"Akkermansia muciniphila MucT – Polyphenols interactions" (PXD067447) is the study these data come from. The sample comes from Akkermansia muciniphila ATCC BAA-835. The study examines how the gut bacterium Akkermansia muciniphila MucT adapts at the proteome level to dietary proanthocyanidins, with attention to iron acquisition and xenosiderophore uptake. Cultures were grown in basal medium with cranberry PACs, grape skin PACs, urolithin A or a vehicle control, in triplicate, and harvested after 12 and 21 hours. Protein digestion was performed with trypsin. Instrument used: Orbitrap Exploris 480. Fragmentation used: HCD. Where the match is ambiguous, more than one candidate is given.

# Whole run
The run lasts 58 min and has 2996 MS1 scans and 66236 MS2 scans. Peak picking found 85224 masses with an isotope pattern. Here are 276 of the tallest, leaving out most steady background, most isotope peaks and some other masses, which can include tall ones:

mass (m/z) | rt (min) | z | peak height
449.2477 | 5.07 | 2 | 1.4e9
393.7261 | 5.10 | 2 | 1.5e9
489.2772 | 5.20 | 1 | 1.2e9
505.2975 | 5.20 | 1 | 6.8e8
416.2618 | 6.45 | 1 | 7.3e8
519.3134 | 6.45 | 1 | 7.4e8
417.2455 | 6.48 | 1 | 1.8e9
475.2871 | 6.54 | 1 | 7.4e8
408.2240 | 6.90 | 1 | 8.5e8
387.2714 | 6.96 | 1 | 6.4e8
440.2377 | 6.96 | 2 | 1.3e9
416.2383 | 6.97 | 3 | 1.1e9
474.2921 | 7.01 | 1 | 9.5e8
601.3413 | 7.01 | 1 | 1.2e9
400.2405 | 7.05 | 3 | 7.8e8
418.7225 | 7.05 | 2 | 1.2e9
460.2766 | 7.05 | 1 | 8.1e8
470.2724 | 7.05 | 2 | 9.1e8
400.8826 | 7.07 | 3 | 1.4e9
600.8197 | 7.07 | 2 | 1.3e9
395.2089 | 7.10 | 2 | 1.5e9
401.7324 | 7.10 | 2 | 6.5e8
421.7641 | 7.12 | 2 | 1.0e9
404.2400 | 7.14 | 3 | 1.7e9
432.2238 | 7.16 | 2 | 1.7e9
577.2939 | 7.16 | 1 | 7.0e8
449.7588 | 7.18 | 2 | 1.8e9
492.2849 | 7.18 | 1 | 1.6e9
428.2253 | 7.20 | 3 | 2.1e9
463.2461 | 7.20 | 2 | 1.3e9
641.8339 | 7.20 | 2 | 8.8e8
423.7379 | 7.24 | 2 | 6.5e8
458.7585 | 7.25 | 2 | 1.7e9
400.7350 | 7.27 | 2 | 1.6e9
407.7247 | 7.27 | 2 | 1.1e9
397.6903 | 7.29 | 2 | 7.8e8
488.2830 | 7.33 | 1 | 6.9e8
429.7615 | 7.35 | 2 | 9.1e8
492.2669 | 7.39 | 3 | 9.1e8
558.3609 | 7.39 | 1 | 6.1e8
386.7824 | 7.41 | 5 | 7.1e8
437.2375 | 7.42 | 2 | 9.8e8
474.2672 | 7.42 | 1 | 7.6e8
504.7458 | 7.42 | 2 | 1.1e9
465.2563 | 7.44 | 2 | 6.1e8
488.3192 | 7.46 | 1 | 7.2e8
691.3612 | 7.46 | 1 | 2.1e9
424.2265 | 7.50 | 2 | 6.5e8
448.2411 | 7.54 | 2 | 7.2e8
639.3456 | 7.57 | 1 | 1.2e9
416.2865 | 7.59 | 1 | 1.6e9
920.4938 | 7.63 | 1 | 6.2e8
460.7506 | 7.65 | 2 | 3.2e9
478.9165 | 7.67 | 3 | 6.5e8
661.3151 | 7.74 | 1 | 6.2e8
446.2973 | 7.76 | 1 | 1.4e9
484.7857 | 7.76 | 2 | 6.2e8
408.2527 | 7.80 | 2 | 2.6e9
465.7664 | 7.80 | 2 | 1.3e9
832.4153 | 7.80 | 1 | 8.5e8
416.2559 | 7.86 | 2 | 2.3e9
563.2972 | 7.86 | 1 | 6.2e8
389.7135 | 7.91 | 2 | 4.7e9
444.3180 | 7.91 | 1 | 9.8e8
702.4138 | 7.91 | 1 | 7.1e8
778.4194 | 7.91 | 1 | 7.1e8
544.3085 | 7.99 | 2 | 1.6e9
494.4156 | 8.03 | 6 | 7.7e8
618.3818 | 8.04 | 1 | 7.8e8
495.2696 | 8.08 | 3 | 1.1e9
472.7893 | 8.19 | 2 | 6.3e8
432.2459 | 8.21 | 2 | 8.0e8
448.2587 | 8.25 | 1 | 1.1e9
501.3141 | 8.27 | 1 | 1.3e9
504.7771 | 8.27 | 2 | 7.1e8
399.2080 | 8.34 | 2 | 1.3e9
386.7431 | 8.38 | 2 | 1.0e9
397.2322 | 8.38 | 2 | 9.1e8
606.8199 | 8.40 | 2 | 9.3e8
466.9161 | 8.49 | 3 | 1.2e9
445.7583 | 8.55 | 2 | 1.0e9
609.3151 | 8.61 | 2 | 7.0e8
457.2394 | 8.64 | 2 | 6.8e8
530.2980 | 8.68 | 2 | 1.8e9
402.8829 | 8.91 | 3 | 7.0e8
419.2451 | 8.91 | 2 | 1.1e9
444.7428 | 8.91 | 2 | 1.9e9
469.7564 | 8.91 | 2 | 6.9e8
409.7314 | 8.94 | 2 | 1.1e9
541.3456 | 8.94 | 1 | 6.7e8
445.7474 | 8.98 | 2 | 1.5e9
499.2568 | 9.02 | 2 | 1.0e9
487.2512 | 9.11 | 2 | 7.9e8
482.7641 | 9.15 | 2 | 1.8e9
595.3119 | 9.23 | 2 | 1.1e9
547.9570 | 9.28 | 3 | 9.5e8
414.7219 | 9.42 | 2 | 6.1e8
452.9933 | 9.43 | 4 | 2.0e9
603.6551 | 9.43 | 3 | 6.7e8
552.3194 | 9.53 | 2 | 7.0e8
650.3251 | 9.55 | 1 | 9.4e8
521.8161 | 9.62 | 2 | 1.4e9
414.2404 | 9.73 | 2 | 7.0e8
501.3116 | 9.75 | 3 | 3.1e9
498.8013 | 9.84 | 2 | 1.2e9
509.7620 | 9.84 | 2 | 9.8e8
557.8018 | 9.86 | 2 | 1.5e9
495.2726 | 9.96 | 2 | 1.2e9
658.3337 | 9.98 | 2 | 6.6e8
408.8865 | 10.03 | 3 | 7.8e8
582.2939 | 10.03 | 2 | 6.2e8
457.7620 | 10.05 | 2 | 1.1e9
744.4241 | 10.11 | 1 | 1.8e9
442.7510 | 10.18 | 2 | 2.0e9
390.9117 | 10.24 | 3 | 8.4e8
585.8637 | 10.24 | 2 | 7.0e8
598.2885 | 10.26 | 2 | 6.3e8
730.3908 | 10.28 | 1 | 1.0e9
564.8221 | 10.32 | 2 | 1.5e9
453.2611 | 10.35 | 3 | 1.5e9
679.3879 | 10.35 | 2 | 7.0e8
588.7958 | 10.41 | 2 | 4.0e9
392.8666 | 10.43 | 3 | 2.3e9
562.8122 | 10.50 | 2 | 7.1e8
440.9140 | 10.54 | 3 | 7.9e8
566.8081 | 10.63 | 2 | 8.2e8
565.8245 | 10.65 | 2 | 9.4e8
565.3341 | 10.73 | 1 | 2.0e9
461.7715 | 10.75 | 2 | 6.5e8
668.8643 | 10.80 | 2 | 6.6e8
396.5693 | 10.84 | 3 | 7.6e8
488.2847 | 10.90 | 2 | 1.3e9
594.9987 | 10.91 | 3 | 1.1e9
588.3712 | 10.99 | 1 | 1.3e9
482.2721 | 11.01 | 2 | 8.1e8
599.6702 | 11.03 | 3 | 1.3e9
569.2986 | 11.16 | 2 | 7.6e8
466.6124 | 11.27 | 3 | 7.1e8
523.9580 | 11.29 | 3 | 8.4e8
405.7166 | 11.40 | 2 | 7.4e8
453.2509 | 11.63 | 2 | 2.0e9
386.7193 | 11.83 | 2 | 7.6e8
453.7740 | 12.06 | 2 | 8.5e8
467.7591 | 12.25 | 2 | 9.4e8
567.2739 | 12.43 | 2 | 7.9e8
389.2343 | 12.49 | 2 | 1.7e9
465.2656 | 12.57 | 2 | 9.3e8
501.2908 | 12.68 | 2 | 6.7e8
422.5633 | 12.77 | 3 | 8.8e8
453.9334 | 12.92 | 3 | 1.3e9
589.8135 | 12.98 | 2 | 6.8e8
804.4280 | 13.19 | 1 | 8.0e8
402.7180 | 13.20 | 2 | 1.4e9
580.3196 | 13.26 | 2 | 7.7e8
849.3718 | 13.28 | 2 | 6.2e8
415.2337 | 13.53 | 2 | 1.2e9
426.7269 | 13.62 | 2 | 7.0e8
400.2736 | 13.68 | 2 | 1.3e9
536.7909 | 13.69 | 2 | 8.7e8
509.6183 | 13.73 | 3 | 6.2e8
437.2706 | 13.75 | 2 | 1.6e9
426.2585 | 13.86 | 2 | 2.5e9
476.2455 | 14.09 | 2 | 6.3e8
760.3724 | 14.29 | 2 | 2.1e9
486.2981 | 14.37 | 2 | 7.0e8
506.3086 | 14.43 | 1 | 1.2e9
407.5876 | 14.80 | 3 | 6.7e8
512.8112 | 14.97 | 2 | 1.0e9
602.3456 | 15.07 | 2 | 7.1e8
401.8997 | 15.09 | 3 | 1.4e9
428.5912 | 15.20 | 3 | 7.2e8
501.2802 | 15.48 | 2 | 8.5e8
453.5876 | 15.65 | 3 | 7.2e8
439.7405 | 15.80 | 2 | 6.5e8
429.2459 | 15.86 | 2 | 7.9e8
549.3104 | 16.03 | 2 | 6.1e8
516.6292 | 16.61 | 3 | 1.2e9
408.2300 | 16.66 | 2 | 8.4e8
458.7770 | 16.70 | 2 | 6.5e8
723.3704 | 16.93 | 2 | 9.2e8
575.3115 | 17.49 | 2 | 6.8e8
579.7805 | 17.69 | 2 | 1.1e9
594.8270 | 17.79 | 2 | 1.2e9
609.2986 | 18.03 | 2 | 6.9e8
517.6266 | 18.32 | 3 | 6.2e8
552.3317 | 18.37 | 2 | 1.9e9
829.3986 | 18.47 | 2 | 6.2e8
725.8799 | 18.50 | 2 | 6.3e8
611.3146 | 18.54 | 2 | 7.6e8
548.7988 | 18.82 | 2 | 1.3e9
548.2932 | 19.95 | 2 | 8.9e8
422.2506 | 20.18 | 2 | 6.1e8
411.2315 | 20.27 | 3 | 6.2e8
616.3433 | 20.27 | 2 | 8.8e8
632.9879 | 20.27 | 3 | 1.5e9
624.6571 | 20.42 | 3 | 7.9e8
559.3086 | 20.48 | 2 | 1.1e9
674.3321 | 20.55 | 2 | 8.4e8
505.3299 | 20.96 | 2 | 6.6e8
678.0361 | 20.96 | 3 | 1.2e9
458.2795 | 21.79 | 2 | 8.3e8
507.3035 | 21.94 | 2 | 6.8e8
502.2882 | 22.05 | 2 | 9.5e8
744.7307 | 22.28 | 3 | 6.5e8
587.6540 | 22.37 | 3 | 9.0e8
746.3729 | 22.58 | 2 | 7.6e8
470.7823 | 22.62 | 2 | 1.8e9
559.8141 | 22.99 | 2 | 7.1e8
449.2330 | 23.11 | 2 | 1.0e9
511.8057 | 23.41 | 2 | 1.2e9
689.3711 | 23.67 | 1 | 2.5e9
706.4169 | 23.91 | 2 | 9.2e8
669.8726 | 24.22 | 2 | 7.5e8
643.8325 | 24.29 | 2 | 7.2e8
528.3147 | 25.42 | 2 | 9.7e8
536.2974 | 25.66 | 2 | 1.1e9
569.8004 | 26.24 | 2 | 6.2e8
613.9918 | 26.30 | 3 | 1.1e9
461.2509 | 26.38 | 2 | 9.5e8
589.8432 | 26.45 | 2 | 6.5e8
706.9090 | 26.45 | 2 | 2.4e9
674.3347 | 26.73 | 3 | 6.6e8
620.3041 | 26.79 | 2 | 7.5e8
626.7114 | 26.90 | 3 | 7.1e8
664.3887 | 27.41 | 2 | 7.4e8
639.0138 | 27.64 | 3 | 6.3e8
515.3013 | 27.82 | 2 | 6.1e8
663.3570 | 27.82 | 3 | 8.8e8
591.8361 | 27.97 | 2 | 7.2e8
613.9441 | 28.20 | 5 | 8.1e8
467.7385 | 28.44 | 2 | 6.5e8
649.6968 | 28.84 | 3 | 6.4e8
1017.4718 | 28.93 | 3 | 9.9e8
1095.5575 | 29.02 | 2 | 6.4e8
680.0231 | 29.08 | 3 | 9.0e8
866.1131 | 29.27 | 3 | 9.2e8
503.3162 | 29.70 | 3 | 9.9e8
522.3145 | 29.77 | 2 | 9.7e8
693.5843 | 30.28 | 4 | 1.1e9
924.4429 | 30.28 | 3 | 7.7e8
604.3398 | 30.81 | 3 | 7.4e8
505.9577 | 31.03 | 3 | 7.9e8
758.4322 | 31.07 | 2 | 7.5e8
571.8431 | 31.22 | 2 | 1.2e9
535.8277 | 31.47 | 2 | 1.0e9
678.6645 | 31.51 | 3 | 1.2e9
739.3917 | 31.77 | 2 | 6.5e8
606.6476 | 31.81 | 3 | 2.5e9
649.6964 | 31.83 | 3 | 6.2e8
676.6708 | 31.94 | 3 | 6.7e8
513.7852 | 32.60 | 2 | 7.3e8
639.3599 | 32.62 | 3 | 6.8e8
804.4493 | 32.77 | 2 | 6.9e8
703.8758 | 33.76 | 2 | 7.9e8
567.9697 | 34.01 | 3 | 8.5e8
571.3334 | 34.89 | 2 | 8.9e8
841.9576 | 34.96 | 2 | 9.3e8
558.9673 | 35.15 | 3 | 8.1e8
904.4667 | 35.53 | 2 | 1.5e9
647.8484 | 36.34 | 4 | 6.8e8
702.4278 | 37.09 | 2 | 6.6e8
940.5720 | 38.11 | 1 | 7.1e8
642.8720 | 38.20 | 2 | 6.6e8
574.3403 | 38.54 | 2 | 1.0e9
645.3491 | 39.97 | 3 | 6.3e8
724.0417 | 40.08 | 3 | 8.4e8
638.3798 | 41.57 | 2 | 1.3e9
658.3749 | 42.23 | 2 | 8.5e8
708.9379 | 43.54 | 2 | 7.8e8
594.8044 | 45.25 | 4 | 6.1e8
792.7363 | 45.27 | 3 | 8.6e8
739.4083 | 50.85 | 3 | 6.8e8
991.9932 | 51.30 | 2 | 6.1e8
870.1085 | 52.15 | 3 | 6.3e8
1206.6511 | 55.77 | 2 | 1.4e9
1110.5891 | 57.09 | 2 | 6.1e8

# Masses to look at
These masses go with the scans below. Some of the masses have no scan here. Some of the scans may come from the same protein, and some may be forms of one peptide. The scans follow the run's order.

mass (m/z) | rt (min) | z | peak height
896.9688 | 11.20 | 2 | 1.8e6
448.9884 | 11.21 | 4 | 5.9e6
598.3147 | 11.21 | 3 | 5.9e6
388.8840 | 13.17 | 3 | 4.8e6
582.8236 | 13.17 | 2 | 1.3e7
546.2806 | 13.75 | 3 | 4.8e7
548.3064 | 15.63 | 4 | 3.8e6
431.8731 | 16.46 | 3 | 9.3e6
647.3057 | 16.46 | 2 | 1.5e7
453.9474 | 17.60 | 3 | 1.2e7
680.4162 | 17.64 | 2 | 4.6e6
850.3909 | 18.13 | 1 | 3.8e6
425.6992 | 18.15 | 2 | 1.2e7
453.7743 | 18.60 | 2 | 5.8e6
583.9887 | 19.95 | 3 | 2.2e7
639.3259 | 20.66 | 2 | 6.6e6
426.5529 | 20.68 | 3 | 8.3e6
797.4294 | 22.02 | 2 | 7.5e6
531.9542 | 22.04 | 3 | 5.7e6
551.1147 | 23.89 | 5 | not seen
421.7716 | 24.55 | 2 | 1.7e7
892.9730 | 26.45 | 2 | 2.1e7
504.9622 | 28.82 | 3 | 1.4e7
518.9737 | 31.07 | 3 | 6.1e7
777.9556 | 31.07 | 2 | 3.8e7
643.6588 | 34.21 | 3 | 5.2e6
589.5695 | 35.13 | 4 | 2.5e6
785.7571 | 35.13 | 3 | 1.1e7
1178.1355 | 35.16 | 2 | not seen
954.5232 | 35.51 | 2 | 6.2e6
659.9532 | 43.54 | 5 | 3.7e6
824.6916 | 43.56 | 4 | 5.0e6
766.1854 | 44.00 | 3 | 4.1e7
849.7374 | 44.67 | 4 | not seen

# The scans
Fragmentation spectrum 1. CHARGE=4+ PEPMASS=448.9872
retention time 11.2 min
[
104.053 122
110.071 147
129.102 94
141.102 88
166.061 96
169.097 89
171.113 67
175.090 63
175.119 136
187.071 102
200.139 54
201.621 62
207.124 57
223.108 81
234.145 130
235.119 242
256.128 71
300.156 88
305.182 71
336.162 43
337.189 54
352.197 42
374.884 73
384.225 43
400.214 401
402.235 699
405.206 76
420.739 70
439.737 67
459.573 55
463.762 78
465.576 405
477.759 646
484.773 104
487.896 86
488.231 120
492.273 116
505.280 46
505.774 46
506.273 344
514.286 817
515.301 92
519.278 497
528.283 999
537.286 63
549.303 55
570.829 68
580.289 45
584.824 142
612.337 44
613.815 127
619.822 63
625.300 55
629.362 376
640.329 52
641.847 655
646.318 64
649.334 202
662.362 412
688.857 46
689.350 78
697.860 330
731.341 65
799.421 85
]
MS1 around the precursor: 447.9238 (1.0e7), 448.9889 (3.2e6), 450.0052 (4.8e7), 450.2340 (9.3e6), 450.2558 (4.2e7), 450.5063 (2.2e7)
Ions assigned: 171.113 -> b2; 175.119 -> y1; 300.156 -> b3; 465.576 -> y12+++; 484.773 -> y8++; 613.815 -> y10++; 640.329 -> y11-H2O++; 649.334 -> y11++; 688.857 -> y12-H2O++; 689.350 -> y12-NH3++; 697.860 -> y12++
Top hit: IGEVPAEEPERPASRR
Assignment confidence: 0.99
Other possibilities: none

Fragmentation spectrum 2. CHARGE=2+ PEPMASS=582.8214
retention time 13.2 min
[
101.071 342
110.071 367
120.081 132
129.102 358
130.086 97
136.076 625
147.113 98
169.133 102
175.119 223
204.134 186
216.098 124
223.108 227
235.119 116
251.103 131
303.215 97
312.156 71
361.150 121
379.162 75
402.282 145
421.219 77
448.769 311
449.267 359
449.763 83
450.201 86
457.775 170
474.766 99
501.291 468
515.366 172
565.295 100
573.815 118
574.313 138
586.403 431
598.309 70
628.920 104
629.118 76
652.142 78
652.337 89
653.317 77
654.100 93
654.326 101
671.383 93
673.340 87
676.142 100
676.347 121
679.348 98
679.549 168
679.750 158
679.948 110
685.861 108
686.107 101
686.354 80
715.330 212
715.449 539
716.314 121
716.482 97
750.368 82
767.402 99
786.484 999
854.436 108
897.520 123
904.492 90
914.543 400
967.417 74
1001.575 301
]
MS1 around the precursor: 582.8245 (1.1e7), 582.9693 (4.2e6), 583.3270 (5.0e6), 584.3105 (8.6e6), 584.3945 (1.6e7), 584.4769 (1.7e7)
Ions assigned: 101.071 -> Imm-Q; 136.076 -> Imm-Y; 175.119 -> y1; 216.098 -> int(SQ); 223.108 -> a2; 251.103 -> b2; 303.215 -> y2; 361.150 -> b3-H2O; 379.162 -> b3; 402.282 -> y3; 448.769 -> y8-H2O++; 450.201 -> b4; 457.775 -> y8++; 501.291 -> y9++; 515.366 -> y4; 573.815 -> prec-H2O++; 574.313 -> prec-NH3++; 586.403 -> y5; 715.449 -> y6; 786.484 -> y7; 897.520 -> y8-NH3; 914.543 -> y8; 1001.575 -> y9
Top hit: YSQAEALVKR
Assignment confidence: 0.99
Other possibilities: none

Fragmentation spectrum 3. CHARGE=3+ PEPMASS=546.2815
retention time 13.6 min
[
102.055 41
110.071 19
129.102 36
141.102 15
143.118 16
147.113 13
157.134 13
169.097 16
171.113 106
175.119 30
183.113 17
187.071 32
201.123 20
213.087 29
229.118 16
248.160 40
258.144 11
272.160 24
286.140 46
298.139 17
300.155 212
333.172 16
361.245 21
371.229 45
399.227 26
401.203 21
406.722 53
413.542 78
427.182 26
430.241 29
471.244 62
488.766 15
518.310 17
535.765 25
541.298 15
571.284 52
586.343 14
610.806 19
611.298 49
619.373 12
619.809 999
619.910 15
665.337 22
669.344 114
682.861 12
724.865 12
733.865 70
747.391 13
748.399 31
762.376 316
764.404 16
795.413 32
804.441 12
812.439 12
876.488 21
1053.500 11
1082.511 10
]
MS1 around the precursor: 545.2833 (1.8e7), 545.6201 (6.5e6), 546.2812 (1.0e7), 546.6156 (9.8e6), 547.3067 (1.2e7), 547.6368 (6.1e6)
Compared with scan 1, this peptide measures about 156.10 Da lighter. Recurring here: that scan's b2, b3 and y1. Moved by the same mass, divided by the ion's charge: scan 1's y8++ to 406.722 (y7++ here), y10++ to 535.765 (y9++ here), y11++ to 571.284 (y10++ here), y12++ to 619.809 (y11++ here).
Ions assigned: 102.055 -> Imm-E; 141.102 -> int(PA-CO); 143.118 -> a2; 169.097 -> int(PA); 171.113 -> b2; 175.119 -> y1; 187.071 -> int(GE); 201.123 -> int(EV-CO); 229.118 -> int(EV); 272.160 -> a3; 286.140 -> int(GEV); 298.139 -> int(PAE); 300.155 -> b3; 371.229 -> a4; 399.227 -> b4; 406.722 -> y7++; 427.182 -> int(PAEE); 430.241 -> y4; 471.244 -> y8++; 535.765 -> y9++; 571.284 -> y10++; 586.343 -> y5; 610.806 -> y11-H2O++; 611.298 -> y11-NH3++; 619.809 -> y11++; 669.344 -> y12++; 724.865 -> y13-H2O++; 733.865 -> y13++; 762.376 -> y14++; 795.413 -> y7-NH3; 812.439 -> y7; 1053.500 -> y9-NH3
Top hit: IGEVPAEEPERPASR
Assignment confidence: 0.99
Other possibilities: none

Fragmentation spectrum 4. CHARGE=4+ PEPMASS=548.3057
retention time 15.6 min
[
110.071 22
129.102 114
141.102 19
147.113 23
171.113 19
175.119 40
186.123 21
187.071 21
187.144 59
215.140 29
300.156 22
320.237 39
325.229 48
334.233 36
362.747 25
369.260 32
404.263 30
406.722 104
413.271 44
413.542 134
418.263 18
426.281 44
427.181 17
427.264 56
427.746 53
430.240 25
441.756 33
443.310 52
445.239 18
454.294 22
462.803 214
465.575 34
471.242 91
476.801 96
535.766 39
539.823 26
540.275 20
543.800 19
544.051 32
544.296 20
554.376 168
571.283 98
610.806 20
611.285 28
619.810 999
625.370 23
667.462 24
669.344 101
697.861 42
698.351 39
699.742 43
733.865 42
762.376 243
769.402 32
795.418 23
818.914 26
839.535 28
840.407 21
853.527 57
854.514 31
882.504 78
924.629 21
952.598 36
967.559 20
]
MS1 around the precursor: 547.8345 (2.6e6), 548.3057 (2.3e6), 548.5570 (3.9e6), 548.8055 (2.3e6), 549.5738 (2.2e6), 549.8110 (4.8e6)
Against scan 3, this peptide measures about 553.37 Da heavier. Shared peaks include scan 3's y7++, y8++, y9++, y10++, y11++, y12++, y13++ and y14++. Shifted by that mass: that scan's b3 to 853.527 (b8 here), b4 to 952.598 (b9 here).
Ions assigned: 171.113 -> int(LG); 175.119 -> y1; 186.123 -> int(GK); 187.071 -> int(GE); 300.156 -> int(IGE); 325.229 -> b6-H2O++; 334.233 -> b6++; 362.747 -> b7++; 369.260 -> b3; 406.722 -> y7++; 413.542 -> y11+++; 418.263 -> b8-H2O++; 426.281 -> b4; 427.181 -> int(PAEE); 427.264 -> b8++; 430.240 -> y4; 471.242 -> y8++; 476.801 -> b9++; 535.766 -> y9++; 543.800 -> prec-H2O++++; 544.051 -> prec-NH3++++; 544.296 -> prec-NH3++++ iso1; 554.376 -> b5; 571.283 -> y10++; 610.806 -> y11-H2O++; 619.810 -> y11++; 625.370 -> b12++; 667.462 -> b6; 669.344 -> y12++; 698.351 -> y6-NH3; 733.865 -> y13++; 762.376 -> y14++; 795.418 -> y7-NH3; 818.914 -> y15++; 853.527 -> b8; 952.598 -> b9
Top hit: RVLGKIGEVPAEEPERPASR
Assignment confidence: 0.99
Other possibilities: none

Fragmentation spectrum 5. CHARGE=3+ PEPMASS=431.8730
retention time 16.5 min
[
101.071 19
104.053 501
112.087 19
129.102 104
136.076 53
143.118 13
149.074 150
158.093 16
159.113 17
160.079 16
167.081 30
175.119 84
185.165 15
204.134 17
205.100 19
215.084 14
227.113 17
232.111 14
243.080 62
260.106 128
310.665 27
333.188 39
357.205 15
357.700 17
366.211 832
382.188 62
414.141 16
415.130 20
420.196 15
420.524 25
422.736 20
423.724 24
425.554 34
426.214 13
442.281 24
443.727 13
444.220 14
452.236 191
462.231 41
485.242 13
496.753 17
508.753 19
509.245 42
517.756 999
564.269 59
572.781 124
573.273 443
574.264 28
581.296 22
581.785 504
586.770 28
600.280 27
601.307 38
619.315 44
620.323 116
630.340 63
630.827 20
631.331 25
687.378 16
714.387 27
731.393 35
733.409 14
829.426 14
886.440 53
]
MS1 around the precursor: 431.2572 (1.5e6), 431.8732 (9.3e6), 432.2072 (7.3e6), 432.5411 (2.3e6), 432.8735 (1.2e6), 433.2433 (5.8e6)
Ions assigned: 101.071 -> Imm-Q; 104.053 -> Imm-M; 112.087 -> Imm-R-NH3; 158.093 -> y1-NH3; 175.119 -> y1; 232.111 -> a2; 243.080 -> b2-NH3; 260.106 -> b2; 333.188 -> y3; 357.205 -> y6-H2O++; 357.700 -> y6-NH3++; 366.211 -> y6++; 423.724 -> y7++; 443.727 -> y8-NH3++; 444.220 -> y4-H2O; 452.236 -> y8++; 462.231 -> y4; 508.753 -> y9-H2O++; 509.245 -> y9-NH3++; 517.756 -> y9++; 572.781 -> y10-H2O++; 573.273 -> y10-NH3++; 581.785 -> y10++; 601.307 -> y5-NH3; 714.387 -> y6-NH3; 886.440 -> y8-NH3
Top hit: MQMGDLREASR
Assignment confidence: 0.99
Other possibilities: none

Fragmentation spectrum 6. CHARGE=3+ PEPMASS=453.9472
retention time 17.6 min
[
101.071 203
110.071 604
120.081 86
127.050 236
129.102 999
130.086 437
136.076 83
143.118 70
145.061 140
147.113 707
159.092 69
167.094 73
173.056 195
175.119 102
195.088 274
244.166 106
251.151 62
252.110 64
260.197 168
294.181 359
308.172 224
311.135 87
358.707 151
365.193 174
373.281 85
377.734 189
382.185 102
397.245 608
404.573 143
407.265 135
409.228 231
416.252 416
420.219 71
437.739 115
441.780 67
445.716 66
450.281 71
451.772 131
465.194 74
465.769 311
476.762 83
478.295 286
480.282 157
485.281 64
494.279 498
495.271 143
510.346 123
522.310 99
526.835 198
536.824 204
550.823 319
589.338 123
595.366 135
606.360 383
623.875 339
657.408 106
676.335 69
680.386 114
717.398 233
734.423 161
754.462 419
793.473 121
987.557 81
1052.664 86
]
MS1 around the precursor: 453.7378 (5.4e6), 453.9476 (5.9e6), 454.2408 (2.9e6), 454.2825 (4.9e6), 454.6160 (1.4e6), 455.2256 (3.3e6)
Ions assigned: 110.071 -> Imm-H; 120.081 -> Imm-F; 129.102 -> y1-H2O; 130.086 -> y1-NH3; 143.118 -> a2; 147.113 -> y1; 167.094 -> int(GH-CO); 195.088 -> int(GH); 251.151 -> int(HI); 252.110 -> int(GHG); 260.197 -> y2; 308.172 -> b3; 365.193 -> b4; 373.281 -> y3; 377.734 -> y6++; 382.185 -> int(PFH); 397.245 -> y10+++; 416.252 -> y11+++; 441.780 -> y7++; 494.279 -> b9++; 495.271 -> int(PFHI); 526.835 -> y9++; 550.823 -> b10++; 595.366 -> y10++; 623.875 -> y11++; 657.408 -> y5; 754.462 -> y6; 987.557 -> b9; 1052.664 -> y9
Top hit: IGHGLKPFHIIK
Assignment confidence: 0.99
Other possibilities: none

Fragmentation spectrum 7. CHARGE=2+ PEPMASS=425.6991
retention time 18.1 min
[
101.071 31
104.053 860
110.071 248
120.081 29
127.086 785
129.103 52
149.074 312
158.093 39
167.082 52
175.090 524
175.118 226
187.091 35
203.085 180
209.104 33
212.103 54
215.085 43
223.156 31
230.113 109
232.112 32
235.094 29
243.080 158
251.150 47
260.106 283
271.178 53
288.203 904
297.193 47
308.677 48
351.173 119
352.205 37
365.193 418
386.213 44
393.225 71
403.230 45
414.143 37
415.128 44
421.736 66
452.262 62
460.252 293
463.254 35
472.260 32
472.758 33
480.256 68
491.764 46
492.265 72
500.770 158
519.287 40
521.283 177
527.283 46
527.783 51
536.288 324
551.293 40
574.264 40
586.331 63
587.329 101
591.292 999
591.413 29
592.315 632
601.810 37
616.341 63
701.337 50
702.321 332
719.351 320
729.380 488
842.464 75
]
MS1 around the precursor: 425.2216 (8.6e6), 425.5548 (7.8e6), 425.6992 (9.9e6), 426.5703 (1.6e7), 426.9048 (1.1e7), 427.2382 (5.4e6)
Ions assigned: 101.071 -> Imm-Q; 104.053 -> Imm-M; 158.093 -> y1-NH3; 175.118 -> y1; 232.112 -> a2; 243.080 -> b2-NH3; 260.106 -> b2; 271.178 -> y2-NH3; 288.203 -> y2; 351.173 -> y6-H2O++; 403.230 -> y3; 460.252 -> y4; 574.264 -> y5-NH3; 591.292 -> y5; 701.337 -> y6-H2O; 702.321 -> y6-NH3; 719.351 -> y6
Top hit: MQMGDLR
Assignment confidence: 0.99
Other possibilities: none
Probably co-isolated: AMAGTLHAQFAR (3+), giving 203.085 -> b2; 393.225 -> y3; 521.283 -> y4; 729.380 -> y6; 842.464 -> y7

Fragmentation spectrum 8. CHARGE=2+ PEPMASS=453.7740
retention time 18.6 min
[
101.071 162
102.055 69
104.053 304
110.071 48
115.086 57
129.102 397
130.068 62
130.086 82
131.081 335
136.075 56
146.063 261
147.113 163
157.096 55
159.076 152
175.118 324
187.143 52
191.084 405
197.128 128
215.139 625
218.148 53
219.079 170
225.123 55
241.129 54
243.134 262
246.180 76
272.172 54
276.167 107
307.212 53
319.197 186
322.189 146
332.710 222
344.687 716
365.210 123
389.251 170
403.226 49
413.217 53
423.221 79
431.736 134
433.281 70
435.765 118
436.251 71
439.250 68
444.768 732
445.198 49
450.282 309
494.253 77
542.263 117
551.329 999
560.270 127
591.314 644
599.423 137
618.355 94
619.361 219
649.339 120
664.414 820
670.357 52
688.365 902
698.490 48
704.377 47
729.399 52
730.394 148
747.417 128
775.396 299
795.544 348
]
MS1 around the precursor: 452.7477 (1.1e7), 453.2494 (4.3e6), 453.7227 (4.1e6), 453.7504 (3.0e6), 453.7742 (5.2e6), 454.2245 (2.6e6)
Ions assigned: 102.055 -> a1; 175.118 -> y1; 215.139 -> a2; 225.123 -> b2-H2O; 243.134 -> b2; 276.167 -> y4++; 322.189 -> y2; 332.710 -> y5++; 389.251 -> y6++; 439.250 -> b4-H2O; 444.768 -> prec-H2O++; 450.282 -> y3; 551.329 -> y4; 664.414 -> y5
Top hit: ELLTKFR
Assignment confidence: 0.99
Other possibilities: none
Probably co-isolated: MSPPAFEK (2+), giving 147.113 -> y1; 219.079 -> b2; 423.221 -> y3; 591.314 -> y5; 688.365 -> y6; 775.396 -> y7

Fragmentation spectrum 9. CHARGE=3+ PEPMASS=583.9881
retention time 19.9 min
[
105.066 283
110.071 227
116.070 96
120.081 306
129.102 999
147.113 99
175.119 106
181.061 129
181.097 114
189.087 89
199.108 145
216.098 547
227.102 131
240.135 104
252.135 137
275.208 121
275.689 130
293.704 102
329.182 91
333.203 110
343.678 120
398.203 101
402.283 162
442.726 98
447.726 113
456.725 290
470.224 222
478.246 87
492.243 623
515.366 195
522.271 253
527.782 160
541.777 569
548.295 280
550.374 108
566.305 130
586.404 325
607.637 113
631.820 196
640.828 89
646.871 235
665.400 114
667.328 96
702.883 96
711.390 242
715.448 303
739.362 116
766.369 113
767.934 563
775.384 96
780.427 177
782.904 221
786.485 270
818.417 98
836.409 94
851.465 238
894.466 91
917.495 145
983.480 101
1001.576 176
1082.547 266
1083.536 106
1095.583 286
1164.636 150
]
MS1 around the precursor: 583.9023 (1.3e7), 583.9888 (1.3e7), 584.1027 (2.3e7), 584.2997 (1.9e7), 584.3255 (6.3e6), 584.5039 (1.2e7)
Against scan 2, the neutral mass is about 585.31 Da heavier. Shared peaks include that scan's y1, y3, y4, y5, y6, y7 and y9. Shifted by that mass: scan 2's b2 to 836.409 (b7 here).
Ions assigned: 175.119 -> y1; 216.098 -> b2; 293.704 -> y5++; 329.182 -> b3; 402.283 -> y3; 515.366 -> y4; 586.404 -> y5; 646.871 -> y11++; 702.883 -> y12-NH3++; 711.390 -> y12++; 715.448 -> y6; 767.934 -> y13++; 786.485 -> y7; 836.409 -> b7; 1001.576 -> y9; 1164.636 -> y10
Top hit: SQLEKYSQAEALVKR
Assignment confidence: 0.99
Other possibilities: none

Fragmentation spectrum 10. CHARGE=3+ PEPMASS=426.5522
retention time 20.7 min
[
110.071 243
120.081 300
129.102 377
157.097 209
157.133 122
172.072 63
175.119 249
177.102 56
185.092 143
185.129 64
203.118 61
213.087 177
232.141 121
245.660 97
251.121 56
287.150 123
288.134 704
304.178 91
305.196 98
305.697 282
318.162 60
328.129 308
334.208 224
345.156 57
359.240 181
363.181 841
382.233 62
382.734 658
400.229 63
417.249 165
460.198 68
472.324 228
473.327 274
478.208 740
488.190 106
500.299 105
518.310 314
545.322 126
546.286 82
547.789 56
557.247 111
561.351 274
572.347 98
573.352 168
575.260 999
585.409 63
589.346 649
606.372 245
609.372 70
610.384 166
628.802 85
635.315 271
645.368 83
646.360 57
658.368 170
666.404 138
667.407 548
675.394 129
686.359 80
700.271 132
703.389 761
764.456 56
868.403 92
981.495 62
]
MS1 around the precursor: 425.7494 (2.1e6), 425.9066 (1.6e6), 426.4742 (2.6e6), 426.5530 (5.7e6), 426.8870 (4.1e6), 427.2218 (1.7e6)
Ions assigned: 120.081 -> Imm-F; 175.119 -> y1; 185.092 -> int(PD-CO); 213.087 -> int(PD); 232.141 -> y2; 287.150 -> b2-NH3; 288.134 -> y5++; 304.178 -> b2; 345.156 -> y6++; 363.181 -> y3; 460.198 -> y4-H2O; 478.208 -> y4; 500.299 -> b4-H2O; 518.310 -> b4; 557.247 -> y5-H2O; 561.351 -> a5; 575.260 -> y5; 589.346 -> b5; 675.394 -> a6; 686.359 -> b6-NH3; 703.389 -> b6
Top hit: FRLTANPDMGR
Assignment confidence: 0.99
Other possibilities: none

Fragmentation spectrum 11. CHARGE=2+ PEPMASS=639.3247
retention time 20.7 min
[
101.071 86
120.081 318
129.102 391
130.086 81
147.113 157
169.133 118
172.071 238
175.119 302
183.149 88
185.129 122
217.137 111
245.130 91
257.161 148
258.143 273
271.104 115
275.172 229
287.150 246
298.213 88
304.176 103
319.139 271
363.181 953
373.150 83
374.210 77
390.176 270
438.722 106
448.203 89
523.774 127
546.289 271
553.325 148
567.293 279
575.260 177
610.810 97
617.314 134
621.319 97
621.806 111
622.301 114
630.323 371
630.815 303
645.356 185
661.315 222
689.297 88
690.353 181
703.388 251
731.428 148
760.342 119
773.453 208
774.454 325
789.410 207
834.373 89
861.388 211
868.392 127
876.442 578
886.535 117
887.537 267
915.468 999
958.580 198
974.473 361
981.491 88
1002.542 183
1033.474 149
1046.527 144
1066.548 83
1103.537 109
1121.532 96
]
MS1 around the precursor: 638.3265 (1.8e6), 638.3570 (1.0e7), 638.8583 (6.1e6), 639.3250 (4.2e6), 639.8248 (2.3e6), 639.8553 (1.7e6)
Same neutral mass as scan 10, in a different charge state and at about the same time. The peaks in common include scan 10's b2, b6, y1, y3 and y5.
Ions assigned: 120.081 -> Imm-F; 175.119 -> y1; 287.150 -> b2-NH3; 304.176 -> b2; 363.181 -> y3; 575.260 -> y5; 630.323 -> prec-H2O++; 630.815 -> prec-NH3++; 689.297 -> y6; 703.388 -> b6; 760.342 -> y7; 861.388 -> y8; 915.468 -> b8; 974.473 -> y9; 1103.537 -> b10
Top hit: FRLTANPDMGR
Assignment confidence: 0.99
Other possibilities: none
Probably co-isolated: GNFAIKVGVDQK (2+), giving 147.113 -> y1; 172.071 -> b2; 275.172 -> y2; 319.139 -> b3; 390.176 -> b4; 546.289 -> y5; 645.356 -> y6; 773.453 -> y7; 886.535 -> y8

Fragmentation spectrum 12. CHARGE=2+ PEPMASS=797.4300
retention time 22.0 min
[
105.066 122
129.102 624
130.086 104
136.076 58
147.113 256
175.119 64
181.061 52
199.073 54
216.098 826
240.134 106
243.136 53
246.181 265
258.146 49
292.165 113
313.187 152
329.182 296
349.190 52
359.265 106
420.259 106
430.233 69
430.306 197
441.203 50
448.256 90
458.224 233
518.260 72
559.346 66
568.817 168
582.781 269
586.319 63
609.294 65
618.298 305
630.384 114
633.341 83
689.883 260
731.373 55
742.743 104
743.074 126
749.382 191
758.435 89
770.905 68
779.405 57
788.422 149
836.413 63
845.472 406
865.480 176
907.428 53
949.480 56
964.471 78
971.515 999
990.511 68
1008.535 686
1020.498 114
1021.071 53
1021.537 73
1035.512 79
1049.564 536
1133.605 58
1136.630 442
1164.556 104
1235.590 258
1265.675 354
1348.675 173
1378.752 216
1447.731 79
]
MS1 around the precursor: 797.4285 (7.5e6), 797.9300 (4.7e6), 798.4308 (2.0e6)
Compared with scan 9, this peptide measures about 156.10 Da lighter. Recurring here: that scan's b2, b3 and b7. Moved by the same mass: scan 9's y3 to 246.181 (y2 here), y4 to 359.265 (y3 here), y5 to 430.306 (y4 here), y6 to 559.346 (y5 here), y7 to 630.384 (y6 here).
Ions assigned: 129.102 -> y1-H2O; 130.086 -> y1-NH3; 136.076 -> Imm-Y; 147.113 -> y1; 199.073 -> b2-NH3; 216.098 -> b2; 240.134 -> int(EK-H2O); 243.136 -> int(LE); 246.181 -> y2; 258.146 -> int(EK); 292.165 -> int(KY); 329.182 -> b3; 359.265 -> y3; 430.233 -> a4; 430.306 -> y4; 458.224 -> b4; 518.260 -> b9++; 559.346 -> y5; 568.817 -> y10++; 582.781 -> b10++; 586.319 -> b5; 609.294 -> b11-H2O++; 618.298 -> b11++; 630.384 -> y6; 633.341 -> y11++; 689.883 -> y12++; 731.373 -> b6-H2O; 749.382 -> b6; 758.435 -> y7; 788.422 -> prec-H2O++; 836.413 -> b7; 845.472 -> y8; 964.471 -> b8; 1008.535 -> y9; 1035.512 -> b9; 1136.630 -> y10; 1164.556 -> b10; 1235.590 -> b11; 1265.675 -> y11; 1348.675 -> b12; 1378.752 -> y12; 1447.731 -> b13
Top hit: SQLEKYSQAEALVK
Assignment confidence: 0.99
Other possibilities: none

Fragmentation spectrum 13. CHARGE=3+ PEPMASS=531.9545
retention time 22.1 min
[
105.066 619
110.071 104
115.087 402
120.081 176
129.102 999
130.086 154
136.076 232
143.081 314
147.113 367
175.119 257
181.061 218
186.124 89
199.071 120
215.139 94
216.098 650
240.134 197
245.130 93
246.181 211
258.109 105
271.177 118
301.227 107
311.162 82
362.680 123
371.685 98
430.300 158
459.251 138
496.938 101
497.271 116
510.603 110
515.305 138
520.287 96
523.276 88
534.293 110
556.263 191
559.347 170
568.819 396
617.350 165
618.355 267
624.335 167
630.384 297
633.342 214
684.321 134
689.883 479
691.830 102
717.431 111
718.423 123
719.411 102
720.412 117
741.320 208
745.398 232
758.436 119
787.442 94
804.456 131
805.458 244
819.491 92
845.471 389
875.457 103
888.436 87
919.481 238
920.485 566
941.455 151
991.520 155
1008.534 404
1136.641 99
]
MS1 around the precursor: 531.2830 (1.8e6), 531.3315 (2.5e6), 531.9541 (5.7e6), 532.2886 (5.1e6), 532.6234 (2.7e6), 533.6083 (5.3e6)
Same neutral mass as scan 12, at another charge and at about the same time. Shared peaks include that scan's y6, y7, y8, y9, y10, y10++, y11++ and y12++.
Ions assigned: 129.102 -> y1-H2O; 130.086 -> y1-NH3; 136.076 -> Imm-Y; 147.113 -> y1; 199.071 -> b2-NH3; 216.098 -> b2; 246.181 -> y2; 430.300 -> y4; 534.293 -> int(LEKY); 559.347 -> y5; 568.819 -> y10++; 624.335 -> y11-H2O++; 630.384 -> y6; 633.342 -> y11++; 689.883 -> y12++; 745.398 -> y13-NH3++; 758.436 -> y7; 845.471 -> y8; 991.520 -> y9-NH3; 1008.534 -> y9; 1136.641 -> y10
Top hit: SQLEKYSQAEALVK
Assignment confidence: 0.99
Other possibilities: none

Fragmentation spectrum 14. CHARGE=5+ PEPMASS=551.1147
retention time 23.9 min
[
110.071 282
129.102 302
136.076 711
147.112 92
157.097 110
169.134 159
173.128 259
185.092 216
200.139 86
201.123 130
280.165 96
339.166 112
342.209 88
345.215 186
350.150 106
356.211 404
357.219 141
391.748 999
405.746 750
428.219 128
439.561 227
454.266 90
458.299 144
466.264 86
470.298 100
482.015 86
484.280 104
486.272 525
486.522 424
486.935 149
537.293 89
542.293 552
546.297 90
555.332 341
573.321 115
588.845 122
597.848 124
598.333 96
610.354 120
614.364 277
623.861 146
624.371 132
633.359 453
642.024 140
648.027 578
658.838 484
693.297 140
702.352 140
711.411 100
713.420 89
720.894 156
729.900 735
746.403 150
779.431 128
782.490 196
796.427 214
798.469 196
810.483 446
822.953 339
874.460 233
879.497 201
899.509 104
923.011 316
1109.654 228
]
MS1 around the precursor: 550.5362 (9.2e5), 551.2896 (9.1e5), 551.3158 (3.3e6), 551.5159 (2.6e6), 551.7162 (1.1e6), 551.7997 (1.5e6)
Ions assigned: 110.071 -> Imm-H; 129.102 -> y1-H2O; 147.112 -> y1; 157.097 -> int(PS-CO); 173.128 -> a2; 185.092 -> int(PS); 201.123 -> b2; 342.209 -> y6-H2O++; 345.215 -> y3; 356.211 -> b6++; 357.219 -> b3; 405.746 -> b7++; 454.266 -> b8++; 458.299 -> y4; 484.280 -> int(PSLSV); 486.935 -> y13+++; 555.332 -> y10++; 573.321 -> y5; 588.845 -> b11-H2O++; 597.848 -> b11++; 614.364 -> b5; 623.861 -> y11++; 648.027 -> y18+++; 711.411 -> b6; 720.894 -> y13-H2O++; 729.900 -> y13++; 779.431 -> y14++; 782.490 -> a7; 798.469 -> y7; 810.483 -> b7; 822.953 -> y15++; 879.497 -> y16++; 899.509 -> y8; 923.011 -> y17++; 1109.654 -> y10
Top hit: SIRKEPVPSLSVPDHPLTPKDLPTK
Assignment confidence: 0.99
Other possibilities: none

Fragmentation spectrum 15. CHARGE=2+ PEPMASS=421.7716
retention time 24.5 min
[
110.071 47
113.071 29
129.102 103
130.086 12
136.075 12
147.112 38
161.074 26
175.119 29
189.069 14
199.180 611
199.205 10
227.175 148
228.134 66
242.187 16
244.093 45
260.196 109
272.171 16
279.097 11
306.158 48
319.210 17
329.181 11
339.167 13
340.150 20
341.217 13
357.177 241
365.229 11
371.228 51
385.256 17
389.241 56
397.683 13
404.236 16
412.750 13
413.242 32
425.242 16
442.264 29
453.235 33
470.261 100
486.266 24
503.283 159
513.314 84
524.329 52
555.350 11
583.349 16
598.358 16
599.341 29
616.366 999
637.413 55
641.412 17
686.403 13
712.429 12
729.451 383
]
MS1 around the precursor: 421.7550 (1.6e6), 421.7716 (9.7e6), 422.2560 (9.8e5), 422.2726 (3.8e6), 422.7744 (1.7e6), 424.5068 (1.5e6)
Ions assigned: 129.102 -> y1-H2O; 130.086 -> y1-NH3; 147.112 -> y1; 199.180 -> a2; 227.175 -> b2; 228.134 -> int(LN); 242.187 -> y2-H2O; 244.093 -> int(NE); 260.196 -> y2; 339.167 -> int(LNE-H2O); 341.217 -> int(ILN); 357.177 -> int(LNE); 365.229 -> y6++; 371.228 -> y3-H2O; 389.241 -> y3; 470.261 -> int(ILNE); 503.283 -> y4; 555.350 -> a5; 583.349 -> b5; 598.358 -> y5-H2O; 599.341 -> y5-NH3; 616.366 -> y5; 712.429 -> y6-NH3; 729.451 -> y6
Top hit: IILNELK
Assignment confidence: 0.99
Other possibilities: none

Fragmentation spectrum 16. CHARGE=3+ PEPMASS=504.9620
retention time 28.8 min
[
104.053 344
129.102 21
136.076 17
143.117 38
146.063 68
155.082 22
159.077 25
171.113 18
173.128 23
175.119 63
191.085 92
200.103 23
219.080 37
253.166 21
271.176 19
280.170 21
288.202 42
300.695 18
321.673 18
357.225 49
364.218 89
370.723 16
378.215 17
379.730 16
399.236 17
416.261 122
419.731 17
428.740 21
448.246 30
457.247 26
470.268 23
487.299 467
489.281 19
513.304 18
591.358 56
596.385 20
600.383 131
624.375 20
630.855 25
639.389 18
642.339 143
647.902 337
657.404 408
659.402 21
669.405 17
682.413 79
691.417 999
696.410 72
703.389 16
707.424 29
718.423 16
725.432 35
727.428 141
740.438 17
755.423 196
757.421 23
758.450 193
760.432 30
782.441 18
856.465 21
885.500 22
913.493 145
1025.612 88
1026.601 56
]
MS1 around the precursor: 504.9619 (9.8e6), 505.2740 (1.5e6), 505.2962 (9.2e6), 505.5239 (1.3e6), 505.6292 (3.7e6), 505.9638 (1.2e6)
Ions assigned: 104.053 -> Imm-M; 143.117 -> int(GI-CO); 155.082 -> int(PG); 159.077 -> int(TG); 171.113 -> int(GI); 175.119 -> y1; 191.085 -> a2; 200.103 -> int(AQ); 219.080 -> b2; 271.176 -> y2-NH3; 288.202 -> y2; 300.695 -> y5++; 321.673 -> b6++; 357.225 -> int(SLR); 370.723 -> y7-H2O++; 378.215 -> b7++; 379.730 -> y7++; 399.236 -> y3-NH3; 416.261 -> y3; 419.731 -> b8-H2O++; 428.740 -> b8++; 448.246 -> b9-H2O++; 457.247 -> b9++; 470.268 -> y4-NH3; 487.299 -> y4; 513.304 -> y10++; 591.358 -> y11++; 600.383 -> y5; 639.389 -> y12-NH3++; 642.339 -> b6; 647.902 -> y12++; 657.404 -> y6; 682.413 -> y13-H2O++; 691.417 -> y13++; 727.428 -> a7; 740.438 -> y7-H2O; 755.423 -> b7; 758.450 -> y7; 856.465 -> b8; 885.500 -> a9; 913.493 -> b9; 1025.612 -> y10
Top hit: MSLRPGITGLAQIR
Assignment confidence: 0.99
Other possibilities: none

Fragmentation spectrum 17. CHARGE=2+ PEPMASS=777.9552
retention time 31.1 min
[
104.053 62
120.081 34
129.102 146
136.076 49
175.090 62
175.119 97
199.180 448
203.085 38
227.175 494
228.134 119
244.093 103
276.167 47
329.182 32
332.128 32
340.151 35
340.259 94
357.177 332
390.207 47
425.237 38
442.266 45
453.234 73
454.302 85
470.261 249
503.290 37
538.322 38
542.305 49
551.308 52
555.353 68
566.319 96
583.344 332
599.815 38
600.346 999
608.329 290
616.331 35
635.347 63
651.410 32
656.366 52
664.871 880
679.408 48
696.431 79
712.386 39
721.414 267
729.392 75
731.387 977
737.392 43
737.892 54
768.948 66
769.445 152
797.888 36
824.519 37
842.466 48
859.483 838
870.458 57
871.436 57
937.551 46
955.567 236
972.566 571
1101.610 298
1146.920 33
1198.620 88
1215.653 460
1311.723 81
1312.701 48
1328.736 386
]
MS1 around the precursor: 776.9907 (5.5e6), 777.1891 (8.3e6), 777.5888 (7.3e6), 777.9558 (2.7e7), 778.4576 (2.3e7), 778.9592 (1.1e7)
Compared with scan 15, the neutral mass is about 712.37 Da heavier. Recurring here: that scan's b2 and b5. Moved by the same mass: that scan's y1 to 859.483 (y7 here), y2 to 972.566 (y8 here), y3 to 1101.610 (y9 here), y4 to 1215.653 (y10 here), y5 to 1328.736 (y11 here).
Ions assigned: 104.053 -> Imm-M; 175.119 -> y1; 199.180 -> a2; 227.175 -> b2; 228.134 -> int(LN); 244.093 -> int(NE); 276.167 -> y2; 329.182 -> int(LNT); 340.259 -> b3; 357.177 -> int(LNE); 390.207 -> y3; 454.302 -> b4; 470.261 -> int(ILNE); 503.290 -> y4; 542.305 -> y9-H2O++; 551.308 -> y9++; 555.353 -> a5; 566.319 -> b5-NH3; 583.344 -> b5; 599.815 -> y10-NH3++; 600.346 -> y5; 608.329 -> y10++; 664.871 -> y11++; 679.408 -> b6-NH3; 696.431 -> b6; 721.414 -> y12++; 731.387 -> y6; 768.948 -> prec-H2O++; 769.445 -> prec-NH3++; 824.519 -> b7; 859.483 -> y7; 937.551 -> b8-H2O; 955.567 -> b8; 972.566 -> y8; 1101.610 -> y9; 1198.620 -> y10-NH3; 1215.653 -> y10; 1328.736 -> y11
Top hit: IILNELKMPLNTR
Assignment confidence: 0.99
Other possibilities: none

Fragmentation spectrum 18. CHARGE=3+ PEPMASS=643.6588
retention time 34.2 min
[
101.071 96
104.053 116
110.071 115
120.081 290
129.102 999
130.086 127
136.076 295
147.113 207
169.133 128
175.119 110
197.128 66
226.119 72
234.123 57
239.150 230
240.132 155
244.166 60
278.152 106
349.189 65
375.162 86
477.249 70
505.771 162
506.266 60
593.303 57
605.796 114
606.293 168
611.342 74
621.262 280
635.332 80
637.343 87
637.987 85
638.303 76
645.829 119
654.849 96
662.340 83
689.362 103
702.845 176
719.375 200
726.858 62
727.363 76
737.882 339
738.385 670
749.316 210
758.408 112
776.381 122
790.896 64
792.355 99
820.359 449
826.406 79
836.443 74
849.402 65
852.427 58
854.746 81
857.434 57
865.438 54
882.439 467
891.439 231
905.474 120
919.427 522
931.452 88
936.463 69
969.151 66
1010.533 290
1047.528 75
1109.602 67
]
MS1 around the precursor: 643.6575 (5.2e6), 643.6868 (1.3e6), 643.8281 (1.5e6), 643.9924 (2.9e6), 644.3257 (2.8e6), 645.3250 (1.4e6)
Ions assigned: 101.071 -> Imm-Q; 104.053 -> Imm-M; 129.102 -> y1-H2O; 130.086 -> y1-NH3; 136.076 -> Imm-Y; 147.113 -> y1; 278.152 -> y2; 349.189 -> y3; 375.162 -> b6++; 477.249 -> y4; 505.771 -> y8++; 605.796 -> b10++; 606.293 -> y5; 621.262 -> b5; 637.987 -> prec-NH3+++; 654.849 -> y11++; 662.340 -> b11++; 719.375 -> y6; 726.858 -> b12++; 727.363 -> b12++ iso1; 749.316 -> b6; 790.896 -> b13++; 820.359 -> b7; 826.406 -> b14++; 882.439 -> y7; 919.427 -> b8; 1010.533 -> y8; 1047.528 -> b9; 1109.602 -> y9
Top hit: ARDYDQAVKYLEQAMK
Assignment confidence: 0.99
Other possibilities: none

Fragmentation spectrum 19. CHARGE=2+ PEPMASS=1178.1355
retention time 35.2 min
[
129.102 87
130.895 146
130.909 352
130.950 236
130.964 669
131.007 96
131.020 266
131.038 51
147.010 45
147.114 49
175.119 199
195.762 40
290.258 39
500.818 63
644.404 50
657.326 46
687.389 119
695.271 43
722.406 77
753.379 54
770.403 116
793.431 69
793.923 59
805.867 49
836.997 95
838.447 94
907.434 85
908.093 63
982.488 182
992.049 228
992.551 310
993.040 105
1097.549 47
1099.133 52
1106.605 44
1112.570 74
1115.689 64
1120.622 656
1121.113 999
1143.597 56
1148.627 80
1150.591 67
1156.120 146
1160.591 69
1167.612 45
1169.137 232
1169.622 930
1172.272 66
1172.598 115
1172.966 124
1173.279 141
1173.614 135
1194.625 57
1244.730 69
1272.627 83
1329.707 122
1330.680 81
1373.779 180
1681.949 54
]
Ions assigned: 175.119 -> y1; 657.326 -> b6; 687.389 -> y12++; 753.379 -> b7-NH3; 770.403 -> b7; 793.431 -> y14++; 982.488 -> b9; 992.049 -> y18++; 992.551 -> y18++ iso1; 1115.689 -> y10; 1120.622 -> y20++; 1169.137 -> prec-H2O++; 1169.622 -> prec-NH3++; 1244.730 -> y11; 1373.779 -> y12
Top hit: DKEGNLLPDEERTTVLGSLLR
Assignment confidence: 0.90
Other possibilities: none

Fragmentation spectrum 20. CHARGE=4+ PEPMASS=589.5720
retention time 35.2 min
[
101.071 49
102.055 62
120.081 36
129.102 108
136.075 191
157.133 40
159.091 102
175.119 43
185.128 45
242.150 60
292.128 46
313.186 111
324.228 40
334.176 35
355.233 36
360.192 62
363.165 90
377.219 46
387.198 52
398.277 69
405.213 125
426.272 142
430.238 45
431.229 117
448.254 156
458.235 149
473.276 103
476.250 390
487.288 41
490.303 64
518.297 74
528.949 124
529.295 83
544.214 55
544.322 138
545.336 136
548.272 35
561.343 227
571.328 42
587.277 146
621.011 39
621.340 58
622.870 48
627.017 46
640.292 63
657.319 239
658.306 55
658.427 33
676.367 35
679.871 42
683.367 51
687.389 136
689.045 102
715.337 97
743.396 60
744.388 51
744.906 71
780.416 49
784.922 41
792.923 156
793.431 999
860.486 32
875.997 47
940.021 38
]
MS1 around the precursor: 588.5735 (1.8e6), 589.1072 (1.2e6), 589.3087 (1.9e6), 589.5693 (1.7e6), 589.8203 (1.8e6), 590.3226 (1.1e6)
The same neutral mass as scan 19, in a different charge state and at about the same time. The peaks in common include that scan's b6, y1, y12++ and y14++.
Ions assigned: 102.055 -> Imm-E; 175.119 -> y1; 324.228 -> int(LLP); 387.198 -> int(ERT); 529.295 -> y14+++; 545.336 -> y5; 622.870 -> y11++; 640.292 -> b6-NH3; 657.319 -> b6; 658.427 -> y6; 687.389 -> y12++; 744.906 -> y13++; 784.922 -> y14-NH3++; 793.431 -> y14++
Top hit: DKEGNLLPDEERTTVLGSLLR
Assignment confidence: 0.90
Other possibilities: none

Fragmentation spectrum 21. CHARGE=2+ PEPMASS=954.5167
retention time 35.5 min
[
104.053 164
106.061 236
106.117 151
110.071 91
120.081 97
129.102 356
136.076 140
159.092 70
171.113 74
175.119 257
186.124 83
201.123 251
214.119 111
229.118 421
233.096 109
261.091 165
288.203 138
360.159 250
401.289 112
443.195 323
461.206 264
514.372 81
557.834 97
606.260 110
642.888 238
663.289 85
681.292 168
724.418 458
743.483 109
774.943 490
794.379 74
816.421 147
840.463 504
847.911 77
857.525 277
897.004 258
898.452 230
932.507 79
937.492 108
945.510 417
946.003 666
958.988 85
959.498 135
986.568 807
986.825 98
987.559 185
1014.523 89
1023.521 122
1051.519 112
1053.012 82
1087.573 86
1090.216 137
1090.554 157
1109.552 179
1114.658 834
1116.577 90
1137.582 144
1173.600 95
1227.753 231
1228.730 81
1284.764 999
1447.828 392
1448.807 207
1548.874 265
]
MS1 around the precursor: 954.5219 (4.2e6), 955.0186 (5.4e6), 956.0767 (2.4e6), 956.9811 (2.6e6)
Ions assigned: 104.053 -> Imm-M; 136.076 -> Imm-Y; 171.113 -> int(GL); 175.119 -> y1; 201.123 -> a2; 229.118 -> b2; 233.096 -> int(MT); 288.203 -> y2; 360.159 -> b3; 401.289 -> y3; 443.195 -> b4-H2O; 461.206 -> b4; 514.372 -> y4; 557.834 -> y9++; 606.260 -> b5-H2O; 642.888 -> y11++; 663.289 -> b6-H2O; 681.292 -> b6; 724.418 -> y12++; 743.483 -> y6; 774.943 -> y13++; 794.379 -> b7; 840.463 -> y14++; 857.525 -> y7; 897.004 -> y15++; 945.510 -> prec-H2O++; 946.003 -> prec-NH3++; 986.568 -> y8; 1023.521 -> a9; 1051.519 -> b9; 1114.658 -> y9; 1227.753 -> y10; 1284.764 -> y11; 1447.828 -> y12; 1548.874 -> y13
Top hit: DLMTYGLKENTQLILR
Assignment confidence: 0.99
Other possibilities: none

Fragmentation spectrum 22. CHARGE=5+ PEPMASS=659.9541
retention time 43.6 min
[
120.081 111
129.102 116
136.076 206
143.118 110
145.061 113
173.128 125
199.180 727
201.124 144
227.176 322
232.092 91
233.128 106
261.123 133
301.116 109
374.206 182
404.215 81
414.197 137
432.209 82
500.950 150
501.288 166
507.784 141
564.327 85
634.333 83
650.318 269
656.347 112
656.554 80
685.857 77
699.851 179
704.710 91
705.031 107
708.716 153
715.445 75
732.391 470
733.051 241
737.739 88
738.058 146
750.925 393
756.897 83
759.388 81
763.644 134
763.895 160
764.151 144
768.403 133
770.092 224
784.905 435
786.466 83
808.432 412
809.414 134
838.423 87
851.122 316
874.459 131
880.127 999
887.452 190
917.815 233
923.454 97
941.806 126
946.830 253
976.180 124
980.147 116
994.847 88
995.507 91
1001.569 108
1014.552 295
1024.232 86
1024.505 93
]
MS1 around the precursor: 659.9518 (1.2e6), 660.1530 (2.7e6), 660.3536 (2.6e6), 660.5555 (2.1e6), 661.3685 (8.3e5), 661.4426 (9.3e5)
Compared with scan 2, this peptide measures about 2131.11 Da heavier. Recurring here: scan 2's y6, y9 and y9++.
Ions assigned: 136.076 -> Imm-Y; 145.061 -> int(SG); 173.128 -> int(LS-CO); 199.180 -> a2; 201.124 -> int(LS); 227.176 -> b2; 232.092 -> int(SGS); 501.288 -> y9++; 656.347 -> prec-H2O^5; 656.554 -> prec-NH3^5; 708.716 -> y18+++; 715.445 -> y6; 732.391 -> y19+++; 770.092 -> y20+++; 808.432 -> y21+++; 851.122 -> y22+++; 880.127 -> y23+++; 917.815 -> y24+++; 946.830 -> y25+++; 994.847 -> y27+++; 1001.569 -> y9
Top hit: ILSGSSLSQDIASMRSQLEKYSQAEALVKR
Assignment confidence: 0.90
Other possibilities: none

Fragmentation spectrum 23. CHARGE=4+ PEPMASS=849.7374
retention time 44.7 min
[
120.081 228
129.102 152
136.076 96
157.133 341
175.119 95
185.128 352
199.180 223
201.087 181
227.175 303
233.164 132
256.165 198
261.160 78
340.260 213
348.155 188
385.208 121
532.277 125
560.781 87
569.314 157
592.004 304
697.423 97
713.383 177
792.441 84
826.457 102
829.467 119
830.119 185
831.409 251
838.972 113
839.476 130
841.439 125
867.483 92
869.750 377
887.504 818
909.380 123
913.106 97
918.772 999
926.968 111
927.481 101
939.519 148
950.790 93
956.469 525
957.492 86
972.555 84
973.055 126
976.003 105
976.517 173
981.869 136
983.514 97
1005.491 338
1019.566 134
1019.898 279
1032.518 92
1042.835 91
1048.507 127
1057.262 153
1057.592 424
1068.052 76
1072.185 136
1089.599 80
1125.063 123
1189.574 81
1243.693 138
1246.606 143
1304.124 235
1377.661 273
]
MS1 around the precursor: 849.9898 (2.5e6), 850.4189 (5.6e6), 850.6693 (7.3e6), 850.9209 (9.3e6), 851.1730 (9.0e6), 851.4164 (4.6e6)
Ions assigned: 120.081 -> Imm-F; 175.119 -> y1; 199.180 -> a2; 227.175 -> b2; 340.260 -> b3; 592.004 -> y17+++; 829.467 -> y24+++; 838.972 -> y16++; 839.476 -> y16++ iso1; 887.504 -> y17++; 972.555 -> y19++; 973.055 -> y19++ iso1; 981.869 -> y28+++; 1019.566 -> y29+++; 1019.898 -> y29+++ iso1; 1057.262 -> y30+++; 1057.592 -> y30+++ iso1; 1243.693 -> y24++
Top hit: ILLLQDTLPDKTTGLPGGTGSAIARELLTKFR
Assignment confidence: 0.90
Other possibilities: none
Probably co-isolated: ALAEFLFDNENAIVRIDMSEYMEKHSVAR (4+), giving 185.128 -> b2; 256.165 -> b3; 385.208 -> b4; 532.277 -> b5; 569.314 -> y5; 826.457 -> y7; 957.492 -> y8

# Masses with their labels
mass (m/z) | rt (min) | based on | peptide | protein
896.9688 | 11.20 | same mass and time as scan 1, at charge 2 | IGEVPAEEPERPASRR | Uncharacterized protein (B2UMH9)
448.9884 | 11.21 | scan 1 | IGEVPAEEPERPASRR | Uncharacterized protein (B2UMH9)
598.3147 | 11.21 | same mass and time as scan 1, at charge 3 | IGEVPAEEPERPASRR | Uncharacterized protein (B2UMH9)
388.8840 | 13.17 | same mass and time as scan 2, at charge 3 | YSQAEALVKR | Uncharacterized protein (B2UMH9)
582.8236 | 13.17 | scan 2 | YSQAEALVKR | Uncharacterized protein (B2UMH9)
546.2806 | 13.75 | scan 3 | IGEVPAEEPERPASR | Uncharacterized protein (B2UMH9)
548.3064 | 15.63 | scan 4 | RVLGKIGEVPAEEPERPASR | Uncharacterized protein (B2UMH9)
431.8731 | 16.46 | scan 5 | MQMGDLREASR | Uncharacterized protein (B2UMH9)
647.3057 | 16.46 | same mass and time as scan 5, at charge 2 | MQMGDLREASR | Uncharacterized protein (B2UMH9)
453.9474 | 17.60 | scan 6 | IGHGLKPFHIIK | Sugar transferase (B2UPB8)
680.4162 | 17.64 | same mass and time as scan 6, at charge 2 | IGHGLKPFHIIK | Sugar transferase (B2UPB8)
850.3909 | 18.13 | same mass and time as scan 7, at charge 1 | MQMGDLR | Uncharacterized protein (B2UMH9)
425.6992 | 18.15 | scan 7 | MQMGDLR | Uncharacterized protein (B2UMH9)
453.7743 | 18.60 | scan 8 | ELLTKFR | Uncharacterized protein (B2UMH9)
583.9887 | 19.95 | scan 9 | SQLEKYSQAEALVKR | Uncharacterized protein (B2UMH9)
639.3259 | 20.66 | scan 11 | FRLTANPDMGR | Uncharacterized protein (B2UMH9)
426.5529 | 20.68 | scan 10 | FRLTANPDMGR | Uncharacterized protein (B2UMH9)
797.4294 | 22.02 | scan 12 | SQLEKYSQAEALVK | Uncharacterized protein (B2UMH9)
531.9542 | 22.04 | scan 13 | SQLEKYSQAEALVK | Uncharacterized protein (B2UMH9)
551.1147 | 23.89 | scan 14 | SIRKEPVPSLSVPDHPLTPKDLPTK | Sugar transferase (B2UPB8)
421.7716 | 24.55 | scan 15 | IILNELK | Uncharacterized protein (B2UMH9)
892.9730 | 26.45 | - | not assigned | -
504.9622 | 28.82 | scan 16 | MSLRPGITGLAQIR | Sugar transferase (B2UPB8)
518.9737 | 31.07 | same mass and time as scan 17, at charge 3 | IILNELKMPLNTR | Uncharacterized protein (B2UMH9)
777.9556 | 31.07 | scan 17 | IILNELKMPLNTR | Uncharacterized protein (B2UMH9)
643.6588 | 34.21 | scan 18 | ARDYDQAVKYLEQAMK | Uncharacterized protein (B2UMH9)
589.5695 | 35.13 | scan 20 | DKEGNLLPDEERTTVLGSLLR | Sugar transferase (B2UPB8)
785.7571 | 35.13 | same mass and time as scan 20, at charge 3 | DKEGNLLPDEERTTVLGSLLR | Sugar transferase (B2UPB8)
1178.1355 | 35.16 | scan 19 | DKEGNLLPDEERTTVLGSLLR | Sugar transferase (B2UPB8)
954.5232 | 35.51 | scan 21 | DLMTYGLKENTQLILR | Sugar transferase (B2UPB8)
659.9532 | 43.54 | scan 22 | ILSGSSLSQDIASMRSQLEKYSQAEALVKR | Uncharacterized protein (B2UMH9)
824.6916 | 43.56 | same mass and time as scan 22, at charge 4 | ILSGSSLSQDIASMRSQLEKYSQAEALVKR | Uncharacterized protein (B2UMH9)
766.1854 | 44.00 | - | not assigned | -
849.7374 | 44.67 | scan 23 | ILLLQDTLPDKTTGLPGGTGSAIARELLTKFR | Uncharacterized protein (B2UMH9)

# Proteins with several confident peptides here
- Scans 1, 2, 3, 4, 5, 7, 8, 9, 10, 11, 12, 13, 15, 17, 18, 22 and 23: 15 peptides of Uncharacterized protein (Amuc_1717, B2UMH9). These scans cover residues 233-286, 330-340, 359-388, 402-417 and 507-527 of its 530 residues.
- Scans 6, 14, 16, 19, 20 and 21: 5 peptides of Sugar transferase (Amuc_2080, B2UPB8). These scans cover residues 67-78, 87-107, 150-163 and 224-264 of its 282 residues.